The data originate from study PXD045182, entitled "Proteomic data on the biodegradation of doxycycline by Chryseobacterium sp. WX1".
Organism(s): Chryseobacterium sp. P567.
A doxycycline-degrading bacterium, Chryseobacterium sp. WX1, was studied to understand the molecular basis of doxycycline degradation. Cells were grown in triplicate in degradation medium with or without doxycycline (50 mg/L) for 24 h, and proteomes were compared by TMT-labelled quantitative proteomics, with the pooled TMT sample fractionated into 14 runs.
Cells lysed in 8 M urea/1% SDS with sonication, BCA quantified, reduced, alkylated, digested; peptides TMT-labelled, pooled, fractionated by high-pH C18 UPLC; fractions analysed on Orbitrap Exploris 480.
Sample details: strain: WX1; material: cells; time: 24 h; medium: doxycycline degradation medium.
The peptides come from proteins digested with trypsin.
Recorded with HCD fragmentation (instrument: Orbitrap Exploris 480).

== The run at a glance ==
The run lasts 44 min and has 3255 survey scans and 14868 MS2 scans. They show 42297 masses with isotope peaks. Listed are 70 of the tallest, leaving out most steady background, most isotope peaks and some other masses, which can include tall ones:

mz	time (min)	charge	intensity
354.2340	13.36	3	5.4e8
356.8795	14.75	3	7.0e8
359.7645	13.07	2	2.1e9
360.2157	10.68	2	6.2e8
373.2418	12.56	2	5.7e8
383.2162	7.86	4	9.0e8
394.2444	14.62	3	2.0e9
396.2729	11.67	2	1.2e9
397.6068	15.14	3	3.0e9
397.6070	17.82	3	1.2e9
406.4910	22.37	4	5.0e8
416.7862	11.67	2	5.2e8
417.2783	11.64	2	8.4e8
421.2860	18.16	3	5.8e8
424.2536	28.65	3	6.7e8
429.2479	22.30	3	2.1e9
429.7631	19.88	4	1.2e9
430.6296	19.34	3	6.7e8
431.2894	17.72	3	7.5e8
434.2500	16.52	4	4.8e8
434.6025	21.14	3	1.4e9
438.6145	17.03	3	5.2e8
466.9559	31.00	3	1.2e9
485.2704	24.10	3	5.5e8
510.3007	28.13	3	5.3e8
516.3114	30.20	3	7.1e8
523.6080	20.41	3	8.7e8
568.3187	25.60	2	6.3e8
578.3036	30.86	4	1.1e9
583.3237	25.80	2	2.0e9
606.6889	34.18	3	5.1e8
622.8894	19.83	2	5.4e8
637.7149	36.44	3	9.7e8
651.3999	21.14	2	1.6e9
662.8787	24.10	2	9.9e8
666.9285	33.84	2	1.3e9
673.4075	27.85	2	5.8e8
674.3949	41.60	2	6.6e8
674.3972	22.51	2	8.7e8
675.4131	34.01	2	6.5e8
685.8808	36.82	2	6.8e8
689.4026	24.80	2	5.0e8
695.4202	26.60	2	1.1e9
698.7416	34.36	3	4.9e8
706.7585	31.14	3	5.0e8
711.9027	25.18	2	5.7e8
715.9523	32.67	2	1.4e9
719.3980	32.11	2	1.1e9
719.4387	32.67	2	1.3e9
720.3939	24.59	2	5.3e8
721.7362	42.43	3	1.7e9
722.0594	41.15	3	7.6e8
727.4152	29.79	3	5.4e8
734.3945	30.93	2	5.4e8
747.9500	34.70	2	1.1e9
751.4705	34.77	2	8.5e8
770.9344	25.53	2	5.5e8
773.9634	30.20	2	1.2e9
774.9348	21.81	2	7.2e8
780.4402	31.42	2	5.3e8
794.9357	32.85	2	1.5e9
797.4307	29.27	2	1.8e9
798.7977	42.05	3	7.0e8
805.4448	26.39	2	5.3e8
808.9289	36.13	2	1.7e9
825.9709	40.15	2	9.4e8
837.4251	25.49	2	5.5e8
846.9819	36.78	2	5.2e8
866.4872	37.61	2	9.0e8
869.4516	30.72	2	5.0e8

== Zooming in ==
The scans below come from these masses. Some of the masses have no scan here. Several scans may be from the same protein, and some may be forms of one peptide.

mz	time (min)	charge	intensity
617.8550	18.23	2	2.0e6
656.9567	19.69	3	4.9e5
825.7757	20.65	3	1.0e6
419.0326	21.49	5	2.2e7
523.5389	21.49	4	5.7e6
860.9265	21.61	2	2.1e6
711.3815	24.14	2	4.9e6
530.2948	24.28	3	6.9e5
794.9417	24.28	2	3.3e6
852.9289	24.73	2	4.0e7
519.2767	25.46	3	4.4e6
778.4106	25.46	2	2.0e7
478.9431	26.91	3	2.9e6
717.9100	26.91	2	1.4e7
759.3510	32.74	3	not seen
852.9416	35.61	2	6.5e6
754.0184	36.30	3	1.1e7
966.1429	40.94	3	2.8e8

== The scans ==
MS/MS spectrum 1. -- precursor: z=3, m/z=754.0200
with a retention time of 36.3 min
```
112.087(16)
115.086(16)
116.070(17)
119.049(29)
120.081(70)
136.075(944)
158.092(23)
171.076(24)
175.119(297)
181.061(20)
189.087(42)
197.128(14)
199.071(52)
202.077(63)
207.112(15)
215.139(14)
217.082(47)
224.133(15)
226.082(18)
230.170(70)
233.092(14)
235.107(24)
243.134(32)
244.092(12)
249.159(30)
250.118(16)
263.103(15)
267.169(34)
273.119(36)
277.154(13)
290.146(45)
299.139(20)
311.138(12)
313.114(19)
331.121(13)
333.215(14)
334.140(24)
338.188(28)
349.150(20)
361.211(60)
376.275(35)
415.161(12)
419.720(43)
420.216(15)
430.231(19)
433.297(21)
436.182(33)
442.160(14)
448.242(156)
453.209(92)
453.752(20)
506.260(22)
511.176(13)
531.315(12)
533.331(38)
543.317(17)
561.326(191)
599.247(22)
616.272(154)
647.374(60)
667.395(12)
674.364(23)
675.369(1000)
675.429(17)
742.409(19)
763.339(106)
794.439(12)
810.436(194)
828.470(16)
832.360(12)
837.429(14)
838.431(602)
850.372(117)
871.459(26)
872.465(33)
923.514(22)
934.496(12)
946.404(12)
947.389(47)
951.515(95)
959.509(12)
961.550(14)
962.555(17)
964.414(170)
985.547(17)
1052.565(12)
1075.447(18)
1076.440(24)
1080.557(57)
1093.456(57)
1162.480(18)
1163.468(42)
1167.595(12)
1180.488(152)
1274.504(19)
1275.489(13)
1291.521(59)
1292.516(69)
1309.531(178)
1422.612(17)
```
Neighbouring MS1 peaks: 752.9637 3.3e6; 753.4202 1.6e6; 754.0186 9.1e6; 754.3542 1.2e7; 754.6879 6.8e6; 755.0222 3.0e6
Candidate peptides: {"(tmt)-MSINYIESENSFYYDR": "near certain, 99%"}
Fragment assignments: 175.119 (y1); 290.146 (y2); 453.209 (y3); 616.272 (y4); 763.339 (y5); 850.372 (y6); 964.414 (y7); 1093.456 (y8); 1180.488 (y9); 1309.531 (y10); 1422.612 (y11); 361.211 (b1); 448.242 (b2); 561.326 (b3); 675.369 (b4); 838.431 (b5); 951.515 (b6); 1080.557 (b7); 1167.595 (b8); 158.092 (y1-NH3); 273.119 (y2-NH3); 436.182 (y3-NH3); 599.247 (y4-NH3); 832.360 (y6-H2O); 946.404 (y7-H2O); 947.389 (y7-NH3); 1075.447 (y8-H2O); 1076.440 (y8-NH3); 1162.480 (y9-H2O); 1163.468 (y9-NH3); 1291.521 (y10-H2O); 430.231 (b2-H2O); 543.317 (b3-H2O); 934.496 (b6-NH3); 333.215 (a1); 533.331 (a3); 647.374 (a4); 810.436 (a5); 1052.565 (a7); 189.087 (int ES-CO); 199.071 (int ES-H2O); 207.112 (int SF-CO); 215.139 (int IE-CO); 217.082 (int ES); 226.082 (int EN-H2O); 235.107 (int SF); 243.134 (int IE); 244.092 (int EN); 249.159 (int YI-CO); 277.154 (int YI); 311.138 (int FY); 349.150 (int NSF); 442.160 (int YYD); 112.087 (Imm-R-NH3); 120.081 (Imm-F); 136.075 (Imm-Y); 230.170 (intact tag); 1292.516 (y10-H2O isotope)

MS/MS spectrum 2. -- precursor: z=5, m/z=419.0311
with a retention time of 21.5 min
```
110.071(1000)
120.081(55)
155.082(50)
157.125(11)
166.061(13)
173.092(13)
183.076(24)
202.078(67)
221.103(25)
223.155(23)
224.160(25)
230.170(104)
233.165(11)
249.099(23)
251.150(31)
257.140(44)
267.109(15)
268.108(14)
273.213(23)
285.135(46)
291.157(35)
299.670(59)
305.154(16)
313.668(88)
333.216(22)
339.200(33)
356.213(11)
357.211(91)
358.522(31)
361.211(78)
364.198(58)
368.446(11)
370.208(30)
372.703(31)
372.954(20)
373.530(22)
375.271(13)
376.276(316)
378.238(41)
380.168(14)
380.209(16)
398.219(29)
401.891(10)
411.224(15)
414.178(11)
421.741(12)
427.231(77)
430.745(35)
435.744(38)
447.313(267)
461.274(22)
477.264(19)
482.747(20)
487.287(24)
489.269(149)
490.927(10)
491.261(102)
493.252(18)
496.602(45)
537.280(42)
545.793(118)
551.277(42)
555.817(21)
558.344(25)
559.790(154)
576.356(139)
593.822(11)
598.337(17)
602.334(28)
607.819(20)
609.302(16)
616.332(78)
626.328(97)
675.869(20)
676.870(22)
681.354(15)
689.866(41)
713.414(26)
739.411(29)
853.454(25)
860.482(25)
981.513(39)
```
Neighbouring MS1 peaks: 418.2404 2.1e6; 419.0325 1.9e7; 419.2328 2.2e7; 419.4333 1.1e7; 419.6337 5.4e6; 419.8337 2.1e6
Candidate peptides: {"(tmt)-MQHINQHLFHEAK(tmt)": "near certain, 99%"}
Fragment assignments: 376.276 (y1); 447.313 (y2); 224.160 (y2^2+); 576.356 (y3); 713.414 (y4); 357.211 (y4^2+); 860.482 (y5); 430.745 (y5^2+); 487.287 (y6^2+); 555.817 (y7^2+); 676.870 (y9^2+); 361.211 (b1); 489.269 (b2); 626.328 (b3); 313.668 (b3^2+); 739.411 (b4); 370.208 (b4^2+); 853.454 (b5); 427.231 (b5^2+); 981.513 (b6); 491.261 (b6^2+); 559.790 (b7^2+); 373.530 (b7^3+); 616.332 (b8^2+); 411.224 (b8^3+); 689.866 (b9^2+); 558.344 (y3-H2O); 421.741 (y5-H2O^2+); 609.302 (b3-NH3); 305.154 (b3-NH3^2+); 482.747 (b6-NH3^2+); 551.277 (b7-NH3^2+); 607.819 (b8-NH3^2+); 681.354 (b9-NH3^2+); 333.216 (a1); 461.274 (a2); 598.337 (a3); 223.155 (int HI-CO); 249.099 (int HE-H2O); 251.150 (int HI); 257.140 (int FH-CO); 267.109 (int HE); 285.135 (int FH); 380.168 (int NQH); 398.219 (int HLF); 414.178 (int FHE); 493.252 (int QHIN); 110.071 (Imm-H); 120.081 (Imm-F); 230.170 (intact tag)

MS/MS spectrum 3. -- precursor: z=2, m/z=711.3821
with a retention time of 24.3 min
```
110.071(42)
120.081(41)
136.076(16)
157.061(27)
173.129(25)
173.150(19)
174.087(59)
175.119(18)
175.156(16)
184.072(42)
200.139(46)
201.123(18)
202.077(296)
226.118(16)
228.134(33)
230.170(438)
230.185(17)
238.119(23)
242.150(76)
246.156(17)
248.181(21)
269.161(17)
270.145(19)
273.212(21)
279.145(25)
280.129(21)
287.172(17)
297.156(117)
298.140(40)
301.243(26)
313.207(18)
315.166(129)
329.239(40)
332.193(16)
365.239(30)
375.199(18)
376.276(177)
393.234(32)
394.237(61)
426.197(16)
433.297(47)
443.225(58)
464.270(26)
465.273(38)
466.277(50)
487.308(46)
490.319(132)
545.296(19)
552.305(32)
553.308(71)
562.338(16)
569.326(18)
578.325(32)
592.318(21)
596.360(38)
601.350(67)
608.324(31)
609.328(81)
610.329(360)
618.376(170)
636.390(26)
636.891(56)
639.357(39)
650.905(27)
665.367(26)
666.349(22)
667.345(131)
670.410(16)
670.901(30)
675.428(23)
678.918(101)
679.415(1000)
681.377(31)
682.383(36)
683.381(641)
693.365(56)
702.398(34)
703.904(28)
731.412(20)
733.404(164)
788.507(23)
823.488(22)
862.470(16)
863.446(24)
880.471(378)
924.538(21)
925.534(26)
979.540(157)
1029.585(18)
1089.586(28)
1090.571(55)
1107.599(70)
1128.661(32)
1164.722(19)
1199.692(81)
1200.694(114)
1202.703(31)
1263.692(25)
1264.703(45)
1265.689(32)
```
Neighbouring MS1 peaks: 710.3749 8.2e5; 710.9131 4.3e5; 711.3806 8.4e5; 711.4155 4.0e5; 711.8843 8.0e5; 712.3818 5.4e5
Candidate peptides: {"NSIQVFDQNK(tmt)": "near certain, 99%"}
Fragment assignments: 376.276 (y1); 490.319 (y2); 618.376 (y3); 733.404 (y4); 880.471 (y5); 979.540 (y6); 1107.599 (y7); 315.166 (b3); 443.225 (b4); 601.350 (y3-NH3); 863.446 (y5-NH3); 1089.586 (y7-H2O); 1090.571 (y7-NH3); 545.296 (y7-H2O^2+); 184.072 (b2-H2O); 297.156 (b3-H2O); 298.140 (b3-NH3); 426.197 (b4-NH3); 174.087 (a2); 287.172 (a3); 375.199 (int QVF); 120.081 (Imm-F); 230.170 (intact tag)

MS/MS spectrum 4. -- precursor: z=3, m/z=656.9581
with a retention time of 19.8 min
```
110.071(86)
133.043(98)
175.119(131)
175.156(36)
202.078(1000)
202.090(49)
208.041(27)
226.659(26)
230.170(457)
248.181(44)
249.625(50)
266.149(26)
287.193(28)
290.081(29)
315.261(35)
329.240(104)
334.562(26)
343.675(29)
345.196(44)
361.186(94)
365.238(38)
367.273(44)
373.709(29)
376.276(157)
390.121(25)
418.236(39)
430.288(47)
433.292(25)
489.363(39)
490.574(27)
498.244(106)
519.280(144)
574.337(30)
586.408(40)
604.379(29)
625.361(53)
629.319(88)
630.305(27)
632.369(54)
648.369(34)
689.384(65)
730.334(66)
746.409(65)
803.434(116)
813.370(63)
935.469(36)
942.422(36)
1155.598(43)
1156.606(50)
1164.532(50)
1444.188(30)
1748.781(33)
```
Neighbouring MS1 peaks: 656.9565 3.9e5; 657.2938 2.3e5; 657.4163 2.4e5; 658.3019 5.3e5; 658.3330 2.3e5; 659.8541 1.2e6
Candidate peptides: {"(tmt)-GMTLGGGC(cam)EM(ox)TMHADR": "near certain, 98%"}
Fragment assignments: 175.119 (y1); 361.186 (y3); 498.244 (y4); 249.625 (y4^2+); 730.334 (y6); 287.193 (b1); 418.236 (b2); 519.280 (b3); 632.369 (b4); 689.384 (b5); 746.409 (b6); 803.434 (b7); 813.370 (y7-CH4SO); 110.071 (Imm-H); 133.043 (Imm-C(cam)); 230.170 (intact tag)

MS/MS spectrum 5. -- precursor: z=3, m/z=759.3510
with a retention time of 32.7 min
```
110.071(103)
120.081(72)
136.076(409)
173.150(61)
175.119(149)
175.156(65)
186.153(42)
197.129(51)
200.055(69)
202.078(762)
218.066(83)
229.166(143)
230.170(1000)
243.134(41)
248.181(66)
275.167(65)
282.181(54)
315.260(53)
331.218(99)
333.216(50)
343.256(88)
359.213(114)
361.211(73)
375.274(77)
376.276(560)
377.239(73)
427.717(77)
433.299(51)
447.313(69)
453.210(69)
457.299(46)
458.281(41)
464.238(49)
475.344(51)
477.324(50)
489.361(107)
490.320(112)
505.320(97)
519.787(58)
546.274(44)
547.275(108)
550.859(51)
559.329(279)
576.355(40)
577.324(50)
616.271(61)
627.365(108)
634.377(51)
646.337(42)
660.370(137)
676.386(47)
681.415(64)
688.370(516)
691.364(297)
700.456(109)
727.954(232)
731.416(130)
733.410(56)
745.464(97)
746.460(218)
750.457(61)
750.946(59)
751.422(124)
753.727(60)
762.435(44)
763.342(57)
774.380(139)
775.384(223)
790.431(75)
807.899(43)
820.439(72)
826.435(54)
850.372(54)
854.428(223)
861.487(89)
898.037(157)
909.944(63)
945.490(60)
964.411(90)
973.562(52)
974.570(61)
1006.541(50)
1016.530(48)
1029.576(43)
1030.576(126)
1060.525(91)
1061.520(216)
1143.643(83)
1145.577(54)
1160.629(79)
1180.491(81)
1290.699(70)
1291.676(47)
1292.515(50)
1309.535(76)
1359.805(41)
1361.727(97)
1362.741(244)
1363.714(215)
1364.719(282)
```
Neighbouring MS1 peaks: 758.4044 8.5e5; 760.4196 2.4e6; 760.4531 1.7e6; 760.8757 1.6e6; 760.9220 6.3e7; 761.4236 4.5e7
Relative to scan 1, the neutral mass is about 15.99 Da heavier. Recurring here: scan 1's y1, y3, y4, y5, y6, y7, y9 and y10. Moved by the same mass: scan 1's b2 to 464.238, b3 to 577.324, b4 to 691.364, b5 to 854.428.
Candidate peptides: {"(tmt)-M(ox)SINYIESENSFYYDR": "near certain, 99%"}
Fragment assignments: 175.119 (y1); 453.210 (y3); 616.271 (y4); 763.342 (y5); 850.372 (y6); 964.411 (y7); 1180.491 (y9); 1309.535 (y10); 464.238 (b2); 577.324 (b3); 691.364 (b4); 854.428 (b5); 1292.515 (y10-NH3); 627.365 (b4-CH4SO); 790.431 (b5-CH4SO); 826.435 (a5); 120.081 (Imm-F); 136.076 (Imm-Y); 230.170 (intact tag)

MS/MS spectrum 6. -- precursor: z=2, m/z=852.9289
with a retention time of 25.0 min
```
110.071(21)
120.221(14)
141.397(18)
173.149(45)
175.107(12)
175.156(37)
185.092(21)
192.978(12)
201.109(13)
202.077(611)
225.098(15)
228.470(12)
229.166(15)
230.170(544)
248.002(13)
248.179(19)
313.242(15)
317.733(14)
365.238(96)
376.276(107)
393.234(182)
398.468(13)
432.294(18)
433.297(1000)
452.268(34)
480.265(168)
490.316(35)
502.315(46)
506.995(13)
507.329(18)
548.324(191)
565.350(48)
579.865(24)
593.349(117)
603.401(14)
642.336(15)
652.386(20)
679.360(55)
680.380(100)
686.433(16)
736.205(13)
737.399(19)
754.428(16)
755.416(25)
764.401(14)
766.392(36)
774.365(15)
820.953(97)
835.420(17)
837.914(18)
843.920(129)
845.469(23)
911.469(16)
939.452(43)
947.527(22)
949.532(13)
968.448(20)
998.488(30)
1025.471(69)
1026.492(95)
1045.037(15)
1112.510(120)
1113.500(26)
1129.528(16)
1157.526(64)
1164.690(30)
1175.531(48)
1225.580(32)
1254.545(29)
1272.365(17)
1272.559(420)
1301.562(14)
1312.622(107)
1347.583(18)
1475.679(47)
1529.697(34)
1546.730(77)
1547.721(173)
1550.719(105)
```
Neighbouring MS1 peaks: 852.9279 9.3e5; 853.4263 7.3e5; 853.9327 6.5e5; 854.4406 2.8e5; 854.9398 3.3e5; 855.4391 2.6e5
Candidate peptides: {"(tmt)-YSLSGDSSMN(deam)GK(tmt)": "near certain, 99%"}
Fragment assignments: 376.276 (y1); 433.297 (y2); 548.324 (y3); 679.360 (y4); 766.392 (y5); 968.448 (y7); 1025.471 (y8); 1112.510 (y9); 1225.580 (y10); 1312.622 (y11); 393.234 (b1); 480.265 (b2); 593.349 (b3); 680.380 (b4); 737.399 (b5); 939.452 (b7); 1026.492 (b8); 1157.526 (b9); 1272.559 (b10); 835.420 (y6-H2O); 1254.545 (b10-H2O); 365.238 (a1); 452.268 (a2); 565.350 (a3); 652.386 (a4); 911.469 (a7); 843.920 (p-H2O^2+); 230.170 (intact tag)

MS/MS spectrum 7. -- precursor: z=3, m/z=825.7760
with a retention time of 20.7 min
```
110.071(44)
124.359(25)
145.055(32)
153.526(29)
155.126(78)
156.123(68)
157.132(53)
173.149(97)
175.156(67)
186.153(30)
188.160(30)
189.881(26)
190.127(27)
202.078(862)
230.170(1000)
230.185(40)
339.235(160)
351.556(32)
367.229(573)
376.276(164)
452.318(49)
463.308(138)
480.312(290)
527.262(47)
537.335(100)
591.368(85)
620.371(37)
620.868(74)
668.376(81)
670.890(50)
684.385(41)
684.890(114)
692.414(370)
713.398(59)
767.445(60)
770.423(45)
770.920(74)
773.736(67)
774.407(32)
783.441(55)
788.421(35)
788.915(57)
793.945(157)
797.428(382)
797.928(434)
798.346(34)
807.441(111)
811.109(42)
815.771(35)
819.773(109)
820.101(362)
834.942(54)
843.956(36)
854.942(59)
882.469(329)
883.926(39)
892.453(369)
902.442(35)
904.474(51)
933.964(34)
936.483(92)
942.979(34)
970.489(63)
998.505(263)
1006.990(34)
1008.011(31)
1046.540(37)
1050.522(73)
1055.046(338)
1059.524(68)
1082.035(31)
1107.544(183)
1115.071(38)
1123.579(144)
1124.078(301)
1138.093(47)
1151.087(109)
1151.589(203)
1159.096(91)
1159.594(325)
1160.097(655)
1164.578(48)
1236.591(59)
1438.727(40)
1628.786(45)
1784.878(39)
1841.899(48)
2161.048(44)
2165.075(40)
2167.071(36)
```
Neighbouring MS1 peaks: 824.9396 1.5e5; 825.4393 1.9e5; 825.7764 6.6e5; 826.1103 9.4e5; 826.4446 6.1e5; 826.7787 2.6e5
Candidate peptides: {"(tmt)-HLGMVDK(tmt)EGNEDTQSK(tmt)": "near certain, 99%"}
Fragment assignments: 376.276 (y1); 463.308 (y2); 591.368 (y3); 692.414 (y4); 807.441 (y5); 936.483 (y6); 1050.522 (y7); 1107.544 (y8); 1236.591 (y9); 797.428 (y10^2+); 854.942 (y11^2+); 904.474 (y12^2+); 998.505 (y14^2+); 1055.046 (y15^2+); 367.229 (b1); 480.312 (b2); 537.335 (b3); 668.376 (b4); 767.445 (b5); 882.469 (b6); 620.371 (b7^2+); 684.890 (b8^2+); 713.398 (b9^2+); 770.423 (b10^2+); 834.942 (b11^2+); 892.453 (b12^2+); 942.979 (b13^2+); 788.421 (y10-H2O^2+); 788.915 (y10-NH3^2+); 1046.540 (y15-NH3^2+); 339.235 (a1); 452.318 (a2); 819.773 (p-H2O^3+); 820.101 (p-NH3^3+); 110.071 (Imm-H); 230.170 (intact tag); 770.920 (b10^2+ isotope); 797.928 (y10^2+ isotope)

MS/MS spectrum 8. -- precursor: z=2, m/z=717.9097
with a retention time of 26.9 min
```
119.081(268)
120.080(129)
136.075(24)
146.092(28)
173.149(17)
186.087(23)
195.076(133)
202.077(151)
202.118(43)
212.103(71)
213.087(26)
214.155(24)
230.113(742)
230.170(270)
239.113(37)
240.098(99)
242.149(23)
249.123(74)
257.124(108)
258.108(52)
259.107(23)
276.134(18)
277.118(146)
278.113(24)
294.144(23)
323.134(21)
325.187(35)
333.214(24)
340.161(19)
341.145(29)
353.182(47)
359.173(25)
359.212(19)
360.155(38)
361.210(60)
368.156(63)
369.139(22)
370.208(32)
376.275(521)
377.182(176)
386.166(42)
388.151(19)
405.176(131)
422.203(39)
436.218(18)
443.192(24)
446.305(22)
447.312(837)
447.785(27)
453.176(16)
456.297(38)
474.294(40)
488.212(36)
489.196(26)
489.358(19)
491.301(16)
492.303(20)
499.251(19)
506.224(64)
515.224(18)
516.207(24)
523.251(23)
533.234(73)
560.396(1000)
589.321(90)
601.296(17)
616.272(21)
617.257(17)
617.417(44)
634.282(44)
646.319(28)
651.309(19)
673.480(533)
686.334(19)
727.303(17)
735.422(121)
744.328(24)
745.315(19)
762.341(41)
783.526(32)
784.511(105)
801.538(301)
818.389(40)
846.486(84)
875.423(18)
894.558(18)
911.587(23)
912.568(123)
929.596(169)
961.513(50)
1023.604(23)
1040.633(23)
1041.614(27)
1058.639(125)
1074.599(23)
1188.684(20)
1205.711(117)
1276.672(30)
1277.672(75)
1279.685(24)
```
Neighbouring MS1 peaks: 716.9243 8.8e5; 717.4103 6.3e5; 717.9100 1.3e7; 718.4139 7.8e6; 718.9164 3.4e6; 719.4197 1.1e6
Candidate peptides: {"TQFEQQIIAK(tmt)": "near certain, 99%"}
Fragment assignments: 376.275 (y1); 447.312 (y2); 560.396 (y3); 673.480 (y4); 801.538 (y5); 929.596 (y6); 1058.639 (y7); 1205.711 (y8); 230.113 (b2); 377.182 (b3); 506.224 (b4); 634.282 (b5); 762.341 (b6); 875.423 (b7); 784.511 (y5-NH3); 912.568 (y6-NH3); 1040.633 (y7-H2O); 1041.614 (y7-NH3); 1188.684 (y8-NH3); 212.103 (b2-H2O); 213.087 (b2-NH3); 359.173 (b3-H2O); 360.155 (b3-NH3); 488.212 (b4-H2O); 489.196 (b4-NH3); 616.272 (b5-H2O); 617.257 (b5-NH3); 744.328 (b6-H2O); 745.315 (b6-NH3); 202.118 (a2); 214.155 (int QI-CO); 240.098 (int EQ-H2O); 242.149 (int QI); 249.123 (int FE-CO); 257.124 (int QQ); 258.108 (int EQ); 259.107 (int FE-H2O); 276.134 (int QF); 277.118 (int FE); 368.156 (int EQQ-H2O); 370.208 (int QQI); 386.166 (int EQQ); 405.176 (int QFE); 499.251 (int EQQI); 533.234 (int QFEQ); 120.080 (Imm-F); 230.170 (intact tag)

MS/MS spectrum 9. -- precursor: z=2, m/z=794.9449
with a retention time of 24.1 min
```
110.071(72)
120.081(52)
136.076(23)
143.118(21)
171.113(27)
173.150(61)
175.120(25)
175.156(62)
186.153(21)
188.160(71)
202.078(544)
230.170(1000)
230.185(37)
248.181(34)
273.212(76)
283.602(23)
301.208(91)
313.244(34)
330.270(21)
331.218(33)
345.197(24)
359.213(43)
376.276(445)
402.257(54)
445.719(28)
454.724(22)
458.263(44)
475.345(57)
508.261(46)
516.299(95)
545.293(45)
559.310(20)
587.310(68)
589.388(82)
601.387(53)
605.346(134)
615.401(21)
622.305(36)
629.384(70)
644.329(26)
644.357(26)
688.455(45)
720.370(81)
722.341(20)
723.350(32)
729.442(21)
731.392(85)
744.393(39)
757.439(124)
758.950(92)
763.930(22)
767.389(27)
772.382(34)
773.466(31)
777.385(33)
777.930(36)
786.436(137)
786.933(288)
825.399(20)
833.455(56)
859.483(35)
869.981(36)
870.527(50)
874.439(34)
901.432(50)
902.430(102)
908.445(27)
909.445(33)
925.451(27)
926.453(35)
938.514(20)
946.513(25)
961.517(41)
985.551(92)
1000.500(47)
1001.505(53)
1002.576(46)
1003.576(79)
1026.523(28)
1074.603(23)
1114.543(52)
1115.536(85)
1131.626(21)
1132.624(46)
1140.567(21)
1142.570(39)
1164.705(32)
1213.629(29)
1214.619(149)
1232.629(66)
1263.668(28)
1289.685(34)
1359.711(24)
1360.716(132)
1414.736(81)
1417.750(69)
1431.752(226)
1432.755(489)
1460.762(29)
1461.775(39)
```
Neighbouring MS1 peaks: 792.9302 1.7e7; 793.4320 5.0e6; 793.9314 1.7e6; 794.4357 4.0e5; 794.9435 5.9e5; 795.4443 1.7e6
Candidate peptides: {"(tmt)-PMEGQEVNVK(tmt)": "near certain, 99%"}
Fragment assignments: 376.276 (y1); 475.345 (y2); 589.388 (y3); 688.455 (y4); 1002.576 (y7); 1131.626 (y8); 458.263 (b2); 587.310 (b3); 644.329 (b4); 772.382 (b5); 901.432 (b6); 1000.500 (b7); 1114.543 (b8); 985.551 (y7-NH3); 559.310 (a3); 744.393 (a5); 786.436 (p-NH3^2+); 230.170 (intact tag); 1001.505 (b7 isotope)

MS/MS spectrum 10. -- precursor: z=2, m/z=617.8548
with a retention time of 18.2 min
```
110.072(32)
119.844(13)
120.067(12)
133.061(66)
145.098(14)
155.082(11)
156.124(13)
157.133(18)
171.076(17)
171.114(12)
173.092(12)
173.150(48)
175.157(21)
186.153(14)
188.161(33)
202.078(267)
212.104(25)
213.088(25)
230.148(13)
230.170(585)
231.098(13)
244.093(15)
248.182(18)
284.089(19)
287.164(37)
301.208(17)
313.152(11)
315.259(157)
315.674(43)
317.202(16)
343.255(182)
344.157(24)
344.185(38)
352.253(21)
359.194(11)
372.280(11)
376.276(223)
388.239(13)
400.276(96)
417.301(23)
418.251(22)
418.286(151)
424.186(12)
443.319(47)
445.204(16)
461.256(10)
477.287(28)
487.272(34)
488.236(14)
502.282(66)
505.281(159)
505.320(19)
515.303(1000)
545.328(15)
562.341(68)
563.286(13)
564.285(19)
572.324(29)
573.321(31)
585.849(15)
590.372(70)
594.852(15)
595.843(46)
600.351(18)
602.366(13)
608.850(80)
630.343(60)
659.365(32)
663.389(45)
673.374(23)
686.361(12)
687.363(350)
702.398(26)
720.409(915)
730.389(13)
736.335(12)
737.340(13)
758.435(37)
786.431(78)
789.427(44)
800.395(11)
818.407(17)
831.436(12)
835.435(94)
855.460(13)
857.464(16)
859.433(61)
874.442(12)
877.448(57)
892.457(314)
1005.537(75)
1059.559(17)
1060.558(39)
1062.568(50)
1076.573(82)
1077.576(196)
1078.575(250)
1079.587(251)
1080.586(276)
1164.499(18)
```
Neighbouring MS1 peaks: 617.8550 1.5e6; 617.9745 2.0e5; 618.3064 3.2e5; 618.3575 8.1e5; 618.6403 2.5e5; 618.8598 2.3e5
Candidate peptides: {"(tmt)-IGN(deam)GTGEK(tmt)": "near certain, 99%"}
Fragment assignments: 376.276 (y1); 505.320 (y2); 562.341 (y3); 663.389 (y4); 720.409 (y5); 835.435 (y6); 892.457 (y7); 343.255 (b1); 400.276 (b2); 515.303 (b3); 572.324 (b4); 673.374 (b5); 730.389 (b6); 859.433 (b7); 702.398 (y5-H2O); 818.407 (y6-NH3); 874.442 (y7-H2O); 315.259 (a1); 372.280 (a2); 831.436 (a7); 608.850 (p-H2O^2+); 230.170 (intact tag)

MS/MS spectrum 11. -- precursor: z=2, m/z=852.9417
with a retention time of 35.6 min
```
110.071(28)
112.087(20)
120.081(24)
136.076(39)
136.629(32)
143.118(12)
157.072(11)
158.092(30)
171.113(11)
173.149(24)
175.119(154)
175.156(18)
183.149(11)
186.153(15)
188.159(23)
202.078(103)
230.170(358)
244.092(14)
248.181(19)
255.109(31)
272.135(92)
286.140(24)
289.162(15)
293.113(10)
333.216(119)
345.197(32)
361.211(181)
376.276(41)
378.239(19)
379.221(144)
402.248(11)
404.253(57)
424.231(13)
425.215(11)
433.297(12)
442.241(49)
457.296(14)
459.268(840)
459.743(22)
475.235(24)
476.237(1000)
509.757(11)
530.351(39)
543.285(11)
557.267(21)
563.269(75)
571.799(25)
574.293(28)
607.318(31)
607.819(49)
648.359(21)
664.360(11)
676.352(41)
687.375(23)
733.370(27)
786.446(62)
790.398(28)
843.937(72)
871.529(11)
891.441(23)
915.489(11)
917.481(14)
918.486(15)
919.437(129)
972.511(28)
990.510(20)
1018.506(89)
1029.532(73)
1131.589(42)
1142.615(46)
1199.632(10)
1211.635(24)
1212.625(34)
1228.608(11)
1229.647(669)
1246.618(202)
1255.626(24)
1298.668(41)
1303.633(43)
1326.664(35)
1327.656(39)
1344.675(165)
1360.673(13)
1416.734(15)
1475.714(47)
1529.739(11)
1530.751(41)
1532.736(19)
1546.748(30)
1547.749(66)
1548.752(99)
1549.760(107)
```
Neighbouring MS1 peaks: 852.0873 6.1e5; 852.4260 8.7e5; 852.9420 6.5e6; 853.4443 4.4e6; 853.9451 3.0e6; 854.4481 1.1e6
Candidate peptides: {"(tmt)-MN(deam)SLGGEVLDGLNR": "near certain, 99%"}
Fragment assignments: 175.119 (y1); 289.162 (y2); 402.248 (y3); 459.268 (y4); 574.293 (y5); 687.375 (y6); 786.446 (y7); 915.489 (y8); 972.511 (y9); 1029.532 (y10); 1142.615 (y11); 1229.647 (y12); 1344.675 (y13); 361.211 (b1); 476.237 (b2); 563.269 (b3); 676.352 (b4); 733.370 (b5); 790.398 (b6); 919.437 (b7); 1018.506 (b8); 1131.589 (b9); 1246.618 (b10); 1303.633 (b11); 1416.734 (b12); 158.092 (y1-NH3); 272.135 (y2-NH3); 442.241 (y4-NH3); 557.267 (y5-NH3); 1211.635 (y12-H2O); 1212.625 (y12-NH3); 1326.664 (y13-H2O); 1327.656 (y13-NH3); 1228.608 (b10-H2O); 333.216 (a1); 648.359 (a4); 891.441 (a7); 990.510 (a8); 843.937 (p-H2O^2+); 143.118 (int LG-CO); 171.113 (int LG); 244.092 (int GGE); 286.140 (int GEV); 112.087 (Imm-R-NH3); 230.170 (intact tag)

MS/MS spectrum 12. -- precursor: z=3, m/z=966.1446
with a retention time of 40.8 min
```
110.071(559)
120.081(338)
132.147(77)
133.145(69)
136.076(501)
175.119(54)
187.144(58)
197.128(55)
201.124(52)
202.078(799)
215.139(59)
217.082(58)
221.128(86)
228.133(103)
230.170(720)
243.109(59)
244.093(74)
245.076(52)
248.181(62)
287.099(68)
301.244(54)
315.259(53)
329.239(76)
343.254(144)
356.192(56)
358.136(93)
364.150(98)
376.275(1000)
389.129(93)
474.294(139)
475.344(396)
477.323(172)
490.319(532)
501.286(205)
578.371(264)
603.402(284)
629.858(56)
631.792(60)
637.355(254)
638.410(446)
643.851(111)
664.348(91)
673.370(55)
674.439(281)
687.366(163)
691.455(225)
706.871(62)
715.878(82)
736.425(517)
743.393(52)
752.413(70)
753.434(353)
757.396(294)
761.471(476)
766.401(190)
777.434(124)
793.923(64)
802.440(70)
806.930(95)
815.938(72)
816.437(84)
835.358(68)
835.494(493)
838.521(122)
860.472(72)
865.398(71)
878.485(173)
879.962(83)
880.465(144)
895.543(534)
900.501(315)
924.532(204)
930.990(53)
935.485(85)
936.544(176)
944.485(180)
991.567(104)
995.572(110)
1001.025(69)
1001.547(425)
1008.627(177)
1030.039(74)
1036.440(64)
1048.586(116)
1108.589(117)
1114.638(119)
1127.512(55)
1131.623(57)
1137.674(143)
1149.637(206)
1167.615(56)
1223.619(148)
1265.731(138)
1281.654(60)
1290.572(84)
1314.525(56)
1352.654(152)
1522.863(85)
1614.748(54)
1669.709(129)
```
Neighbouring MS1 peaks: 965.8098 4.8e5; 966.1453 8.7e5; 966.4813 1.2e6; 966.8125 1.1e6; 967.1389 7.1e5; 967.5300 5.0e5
Candidate peptides: {"INQDYLQHDYYTDIITFDYVK(tmt)": "near certain, 99%"}
Fragment assignments: 376.275 (y1); 475.344 (y2); 638.410 (y3); 753.434 (y4); 900.501 (y5); 1001.547 (y6); 1114.638 (y7); 228.133 (b2); 356.192 (b3); 1127.512 (b9); 1290.572 (b10); 1669.709 (b13); 835.358 (b13^2+); 358.136 (int NQD); 364.150 (int TFD); 110.071 (Imm-H); 120.081 (Imm-F); 136.076 (Imm-Y); 230.170 (intact tag)

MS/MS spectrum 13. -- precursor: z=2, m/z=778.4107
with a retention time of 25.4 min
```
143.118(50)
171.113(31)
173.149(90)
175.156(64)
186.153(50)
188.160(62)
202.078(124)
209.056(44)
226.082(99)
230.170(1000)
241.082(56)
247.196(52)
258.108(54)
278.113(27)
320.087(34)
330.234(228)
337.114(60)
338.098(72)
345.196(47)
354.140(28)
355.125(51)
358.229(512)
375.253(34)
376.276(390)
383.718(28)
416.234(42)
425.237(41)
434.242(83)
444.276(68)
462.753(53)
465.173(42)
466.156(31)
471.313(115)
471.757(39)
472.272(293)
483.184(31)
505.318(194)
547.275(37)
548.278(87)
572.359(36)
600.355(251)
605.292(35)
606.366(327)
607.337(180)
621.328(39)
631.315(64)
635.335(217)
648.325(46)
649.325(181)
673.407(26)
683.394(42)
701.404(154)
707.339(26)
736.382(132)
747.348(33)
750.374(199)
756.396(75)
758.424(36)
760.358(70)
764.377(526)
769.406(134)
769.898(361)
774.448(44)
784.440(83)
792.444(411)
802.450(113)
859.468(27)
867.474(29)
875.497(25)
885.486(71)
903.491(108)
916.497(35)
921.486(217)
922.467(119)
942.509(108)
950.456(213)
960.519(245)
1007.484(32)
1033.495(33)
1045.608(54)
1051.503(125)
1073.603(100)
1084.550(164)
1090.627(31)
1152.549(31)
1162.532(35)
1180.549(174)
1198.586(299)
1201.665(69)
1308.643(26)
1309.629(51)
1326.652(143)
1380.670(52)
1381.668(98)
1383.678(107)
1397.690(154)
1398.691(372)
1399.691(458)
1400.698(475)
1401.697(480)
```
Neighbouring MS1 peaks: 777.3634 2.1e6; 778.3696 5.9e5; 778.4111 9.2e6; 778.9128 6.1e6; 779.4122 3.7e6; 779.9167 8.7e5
Candidate peptides: {"(tmt)-QNYEWTEK(tmt)": "near certain, 99%"}
Fragment assignments: 376.276 (y1); 505.318 (y2); 606.366 (y3); 792.444 (y4); 921.486 (y5); 1084.550 (y6); 1198.586 (y7); 358.229 (b1); 472.272 (b2); 635.335 (b3); 764.377 (b4); 950.456 (b5); 1051.503 (b6); 1180.549 (b7); 747.348 (b4-NH3); 1033.495 (b6-H2O); 1162.532 (b7-H2O); 330.234 (a1); 444.276 (a2); 607.337 (a3); 736.382 (a4); 922.467 (a5); 1152.549 (a7); 769.406 (p-H2O^2+); 769.898 (p-NH3^2+); 278.113 (int NY); 230.170 (intact tag)

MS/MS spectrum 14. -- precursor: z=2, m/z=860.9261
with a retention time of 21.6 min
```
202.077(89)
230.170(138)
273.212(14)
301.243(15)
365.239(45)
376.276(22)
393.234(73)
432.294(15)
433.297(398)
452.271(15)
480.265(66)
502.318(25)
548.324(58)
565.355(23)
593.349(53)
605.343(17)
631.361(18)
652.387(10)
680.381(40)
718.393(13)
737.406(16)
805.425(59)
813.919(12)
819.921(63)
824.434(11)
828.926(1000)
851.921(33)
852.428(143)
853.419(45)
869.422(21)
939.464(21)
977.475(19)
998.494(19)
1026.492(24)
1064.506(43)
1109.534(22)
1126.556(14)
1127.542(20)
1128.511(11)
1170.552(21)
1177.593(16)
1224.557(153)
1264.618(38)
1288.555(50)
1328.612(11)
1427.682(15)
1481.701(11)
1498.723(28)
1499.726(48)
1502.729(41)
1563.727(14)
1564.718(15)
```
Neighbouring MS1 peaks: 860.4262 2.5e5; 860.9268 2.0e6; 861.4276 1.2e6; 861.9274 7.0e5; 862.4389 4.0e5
Relative to scan 6, the neutral mass is about 15.99 Da heavier. The peaks in common include scan 6's b3, b4, b5, b7, b8, y1, y2 and y3. Shifted by that mass: scan 6's b10 to 1288.555, y9 to 1128.511, y11 to 1328.612.
Candidate peptides: {"(tmt)-YSLSGDSSM(ox)N(deam)GK(tmt)": "near certain, 99%"}
Fragment assignments: 376.276 (y1); 433.297 (y2); 548.324 (y3); 869.422 (y6); 1128.511 (y9); 1328.612 (y11); 393.234 (b1); 480.265 (b2); 593.349 (b3); 680.381 (b4); 737.406 (b5); 852.428 (b6); 939.464 (b7); 1026.492 (b8); 1288.555 (b10); 631.361 (y4-CH4SO); 718.393 (y5-CH4SO); 805.425 (y6-CH4SO); 977.475 (y8-CH4SO); 1064.506 (y9-CH4SO); 1177.593 (y10-CH4SO); 1224.557 (y10-NH3); 1264.618 (y11-CH4SO); 1109.534 (b9-CH4SO); 365.239 (a1); 452.271 (a2); 565.355 (a3); 652.387 (a4); 824.434 (a6); 998.494 (a8); 828.926 (p-CH4SO^2+); 851.921 (p-H2O^2+); 230.170 (intact tag)

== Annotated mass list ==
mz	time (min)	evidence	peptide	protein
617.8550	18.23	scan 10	(tmt)-IGN(deam)GTGEK(tmt)	Tetratricopeptide repeat protein (A0A411DNQ3)
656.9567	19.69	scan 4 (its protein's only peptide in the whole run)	(tmt)-GMTLGGGC(cam)EM(ox)TMHADR	3-hydroxyacyl-CoA dehydrogenase (A0A0N0ZUM3) (rests on one peptide)
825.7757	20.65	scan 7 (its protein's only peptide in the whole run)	(tmt)-HLGMVDK(tmt)EGNEDTQSK(tmt)	SRPBCC domain-containing protein (A0A1Z3W1V2) (rests on one peptide)
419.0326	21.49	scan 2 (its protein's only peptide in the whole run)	(tmt)-MQHINQHLFHEAK(tmt)	Lipid A biosynthesis acyltransferase (A0A411DL36) (rests on one peptide)
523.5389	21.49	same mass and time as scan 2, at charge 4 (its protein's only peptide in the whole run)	(tmt)-MQHINQHLFHEAK(tmt)	Lipid A biosynthesis acyltransferase (A0A411DL36) (rests on one peptide)
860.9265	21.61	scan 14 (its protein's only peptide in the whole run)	(tmt)-YSLSGDSSM(ox)N(deam)GK(tmt)	TerD family protein (A0A411DJW9) (rests on one peptide)
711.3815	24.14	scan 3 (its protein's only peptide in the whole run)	NSIQVFDQNK(tmt)	Uncharacterized protein (A0A411DLX2) (rests on one peptide)
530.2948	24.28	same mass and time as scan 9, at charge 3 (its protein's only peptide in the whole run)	(tmt)-PMEGQEVNVK(tmt)	Polyketide cyclase (A0A411DKY1) (rests on one peptide)
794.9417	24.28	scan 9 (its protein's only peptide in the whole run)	(tmt)-PMEGQEVNVK(tmt)	Polyketide cyclase (A0A411DKY1) (rests on one peptide)
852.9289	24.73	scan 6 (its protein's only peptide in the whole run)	(tmt)-YSLSGDSSMN(deam)GK(tmt)	TerD family protein (A0A411DJW9) (rests on one peptide)
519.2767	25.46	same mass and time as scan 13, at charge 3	(tmt)-QNYEWTEK(tmt)	Tetratricopeptide repeat protein (A0A411DNQ3)
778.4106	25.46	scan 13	(tmt)-QNYEWTEK(tmt)	Tetratricopeptide repeat protein (A0A411DNQ3)
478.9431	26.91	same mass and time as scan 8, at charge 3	TQFEQQIIAK(tmt)	Tetratricopeptide repeat protein (A0A411DNQ3)
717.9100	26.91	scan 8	TQFEQQIIAK(tmt)	Tetratricopeptide repeat protein (A0A411DNQ3)
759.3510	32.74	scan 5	(tmt)-M(ox)SINYIESENSFYYDR	Tetratricopeptide repeat protein (A0A411DNQ3)
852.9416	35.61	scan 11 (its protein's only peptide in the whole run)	(tmt)-MN(deam)SLGGEVLDGLNR	3-hydroxyacyl-CoA dehydrogenase (A0A0N0ZUM3) (rests on one peptide)
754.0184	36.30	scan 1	(tmt)-MSINYIESENSFYYDR	Tetratricopeptide repeat protein (A0A411DNQ3)
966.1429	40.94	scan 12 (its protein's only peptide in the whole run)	INQDYLQHDYYTDIITFDYVK(tmt)	ybeY (rests on one peptide)

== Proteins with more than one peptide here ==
- Scans 1, 5, 8, 10 and 13: 4 peptides of Tetratricopeptide repeat protein (EU348_12335, A0A411DNQ3, Chryseobacterium indologenes). These scans cover residues 138-153, 596-605, 650-657 and 729-736 of its 906 residues.
- Scans 4 and 11: 2 peptides of 3-hydroxyacyl-CoA dehydrogenase (AOB46_11055, A0A0N0ZUM3, Chryseobacterium indologenes). These scans cover residues 503-516 and 585-600 of its 797 residues.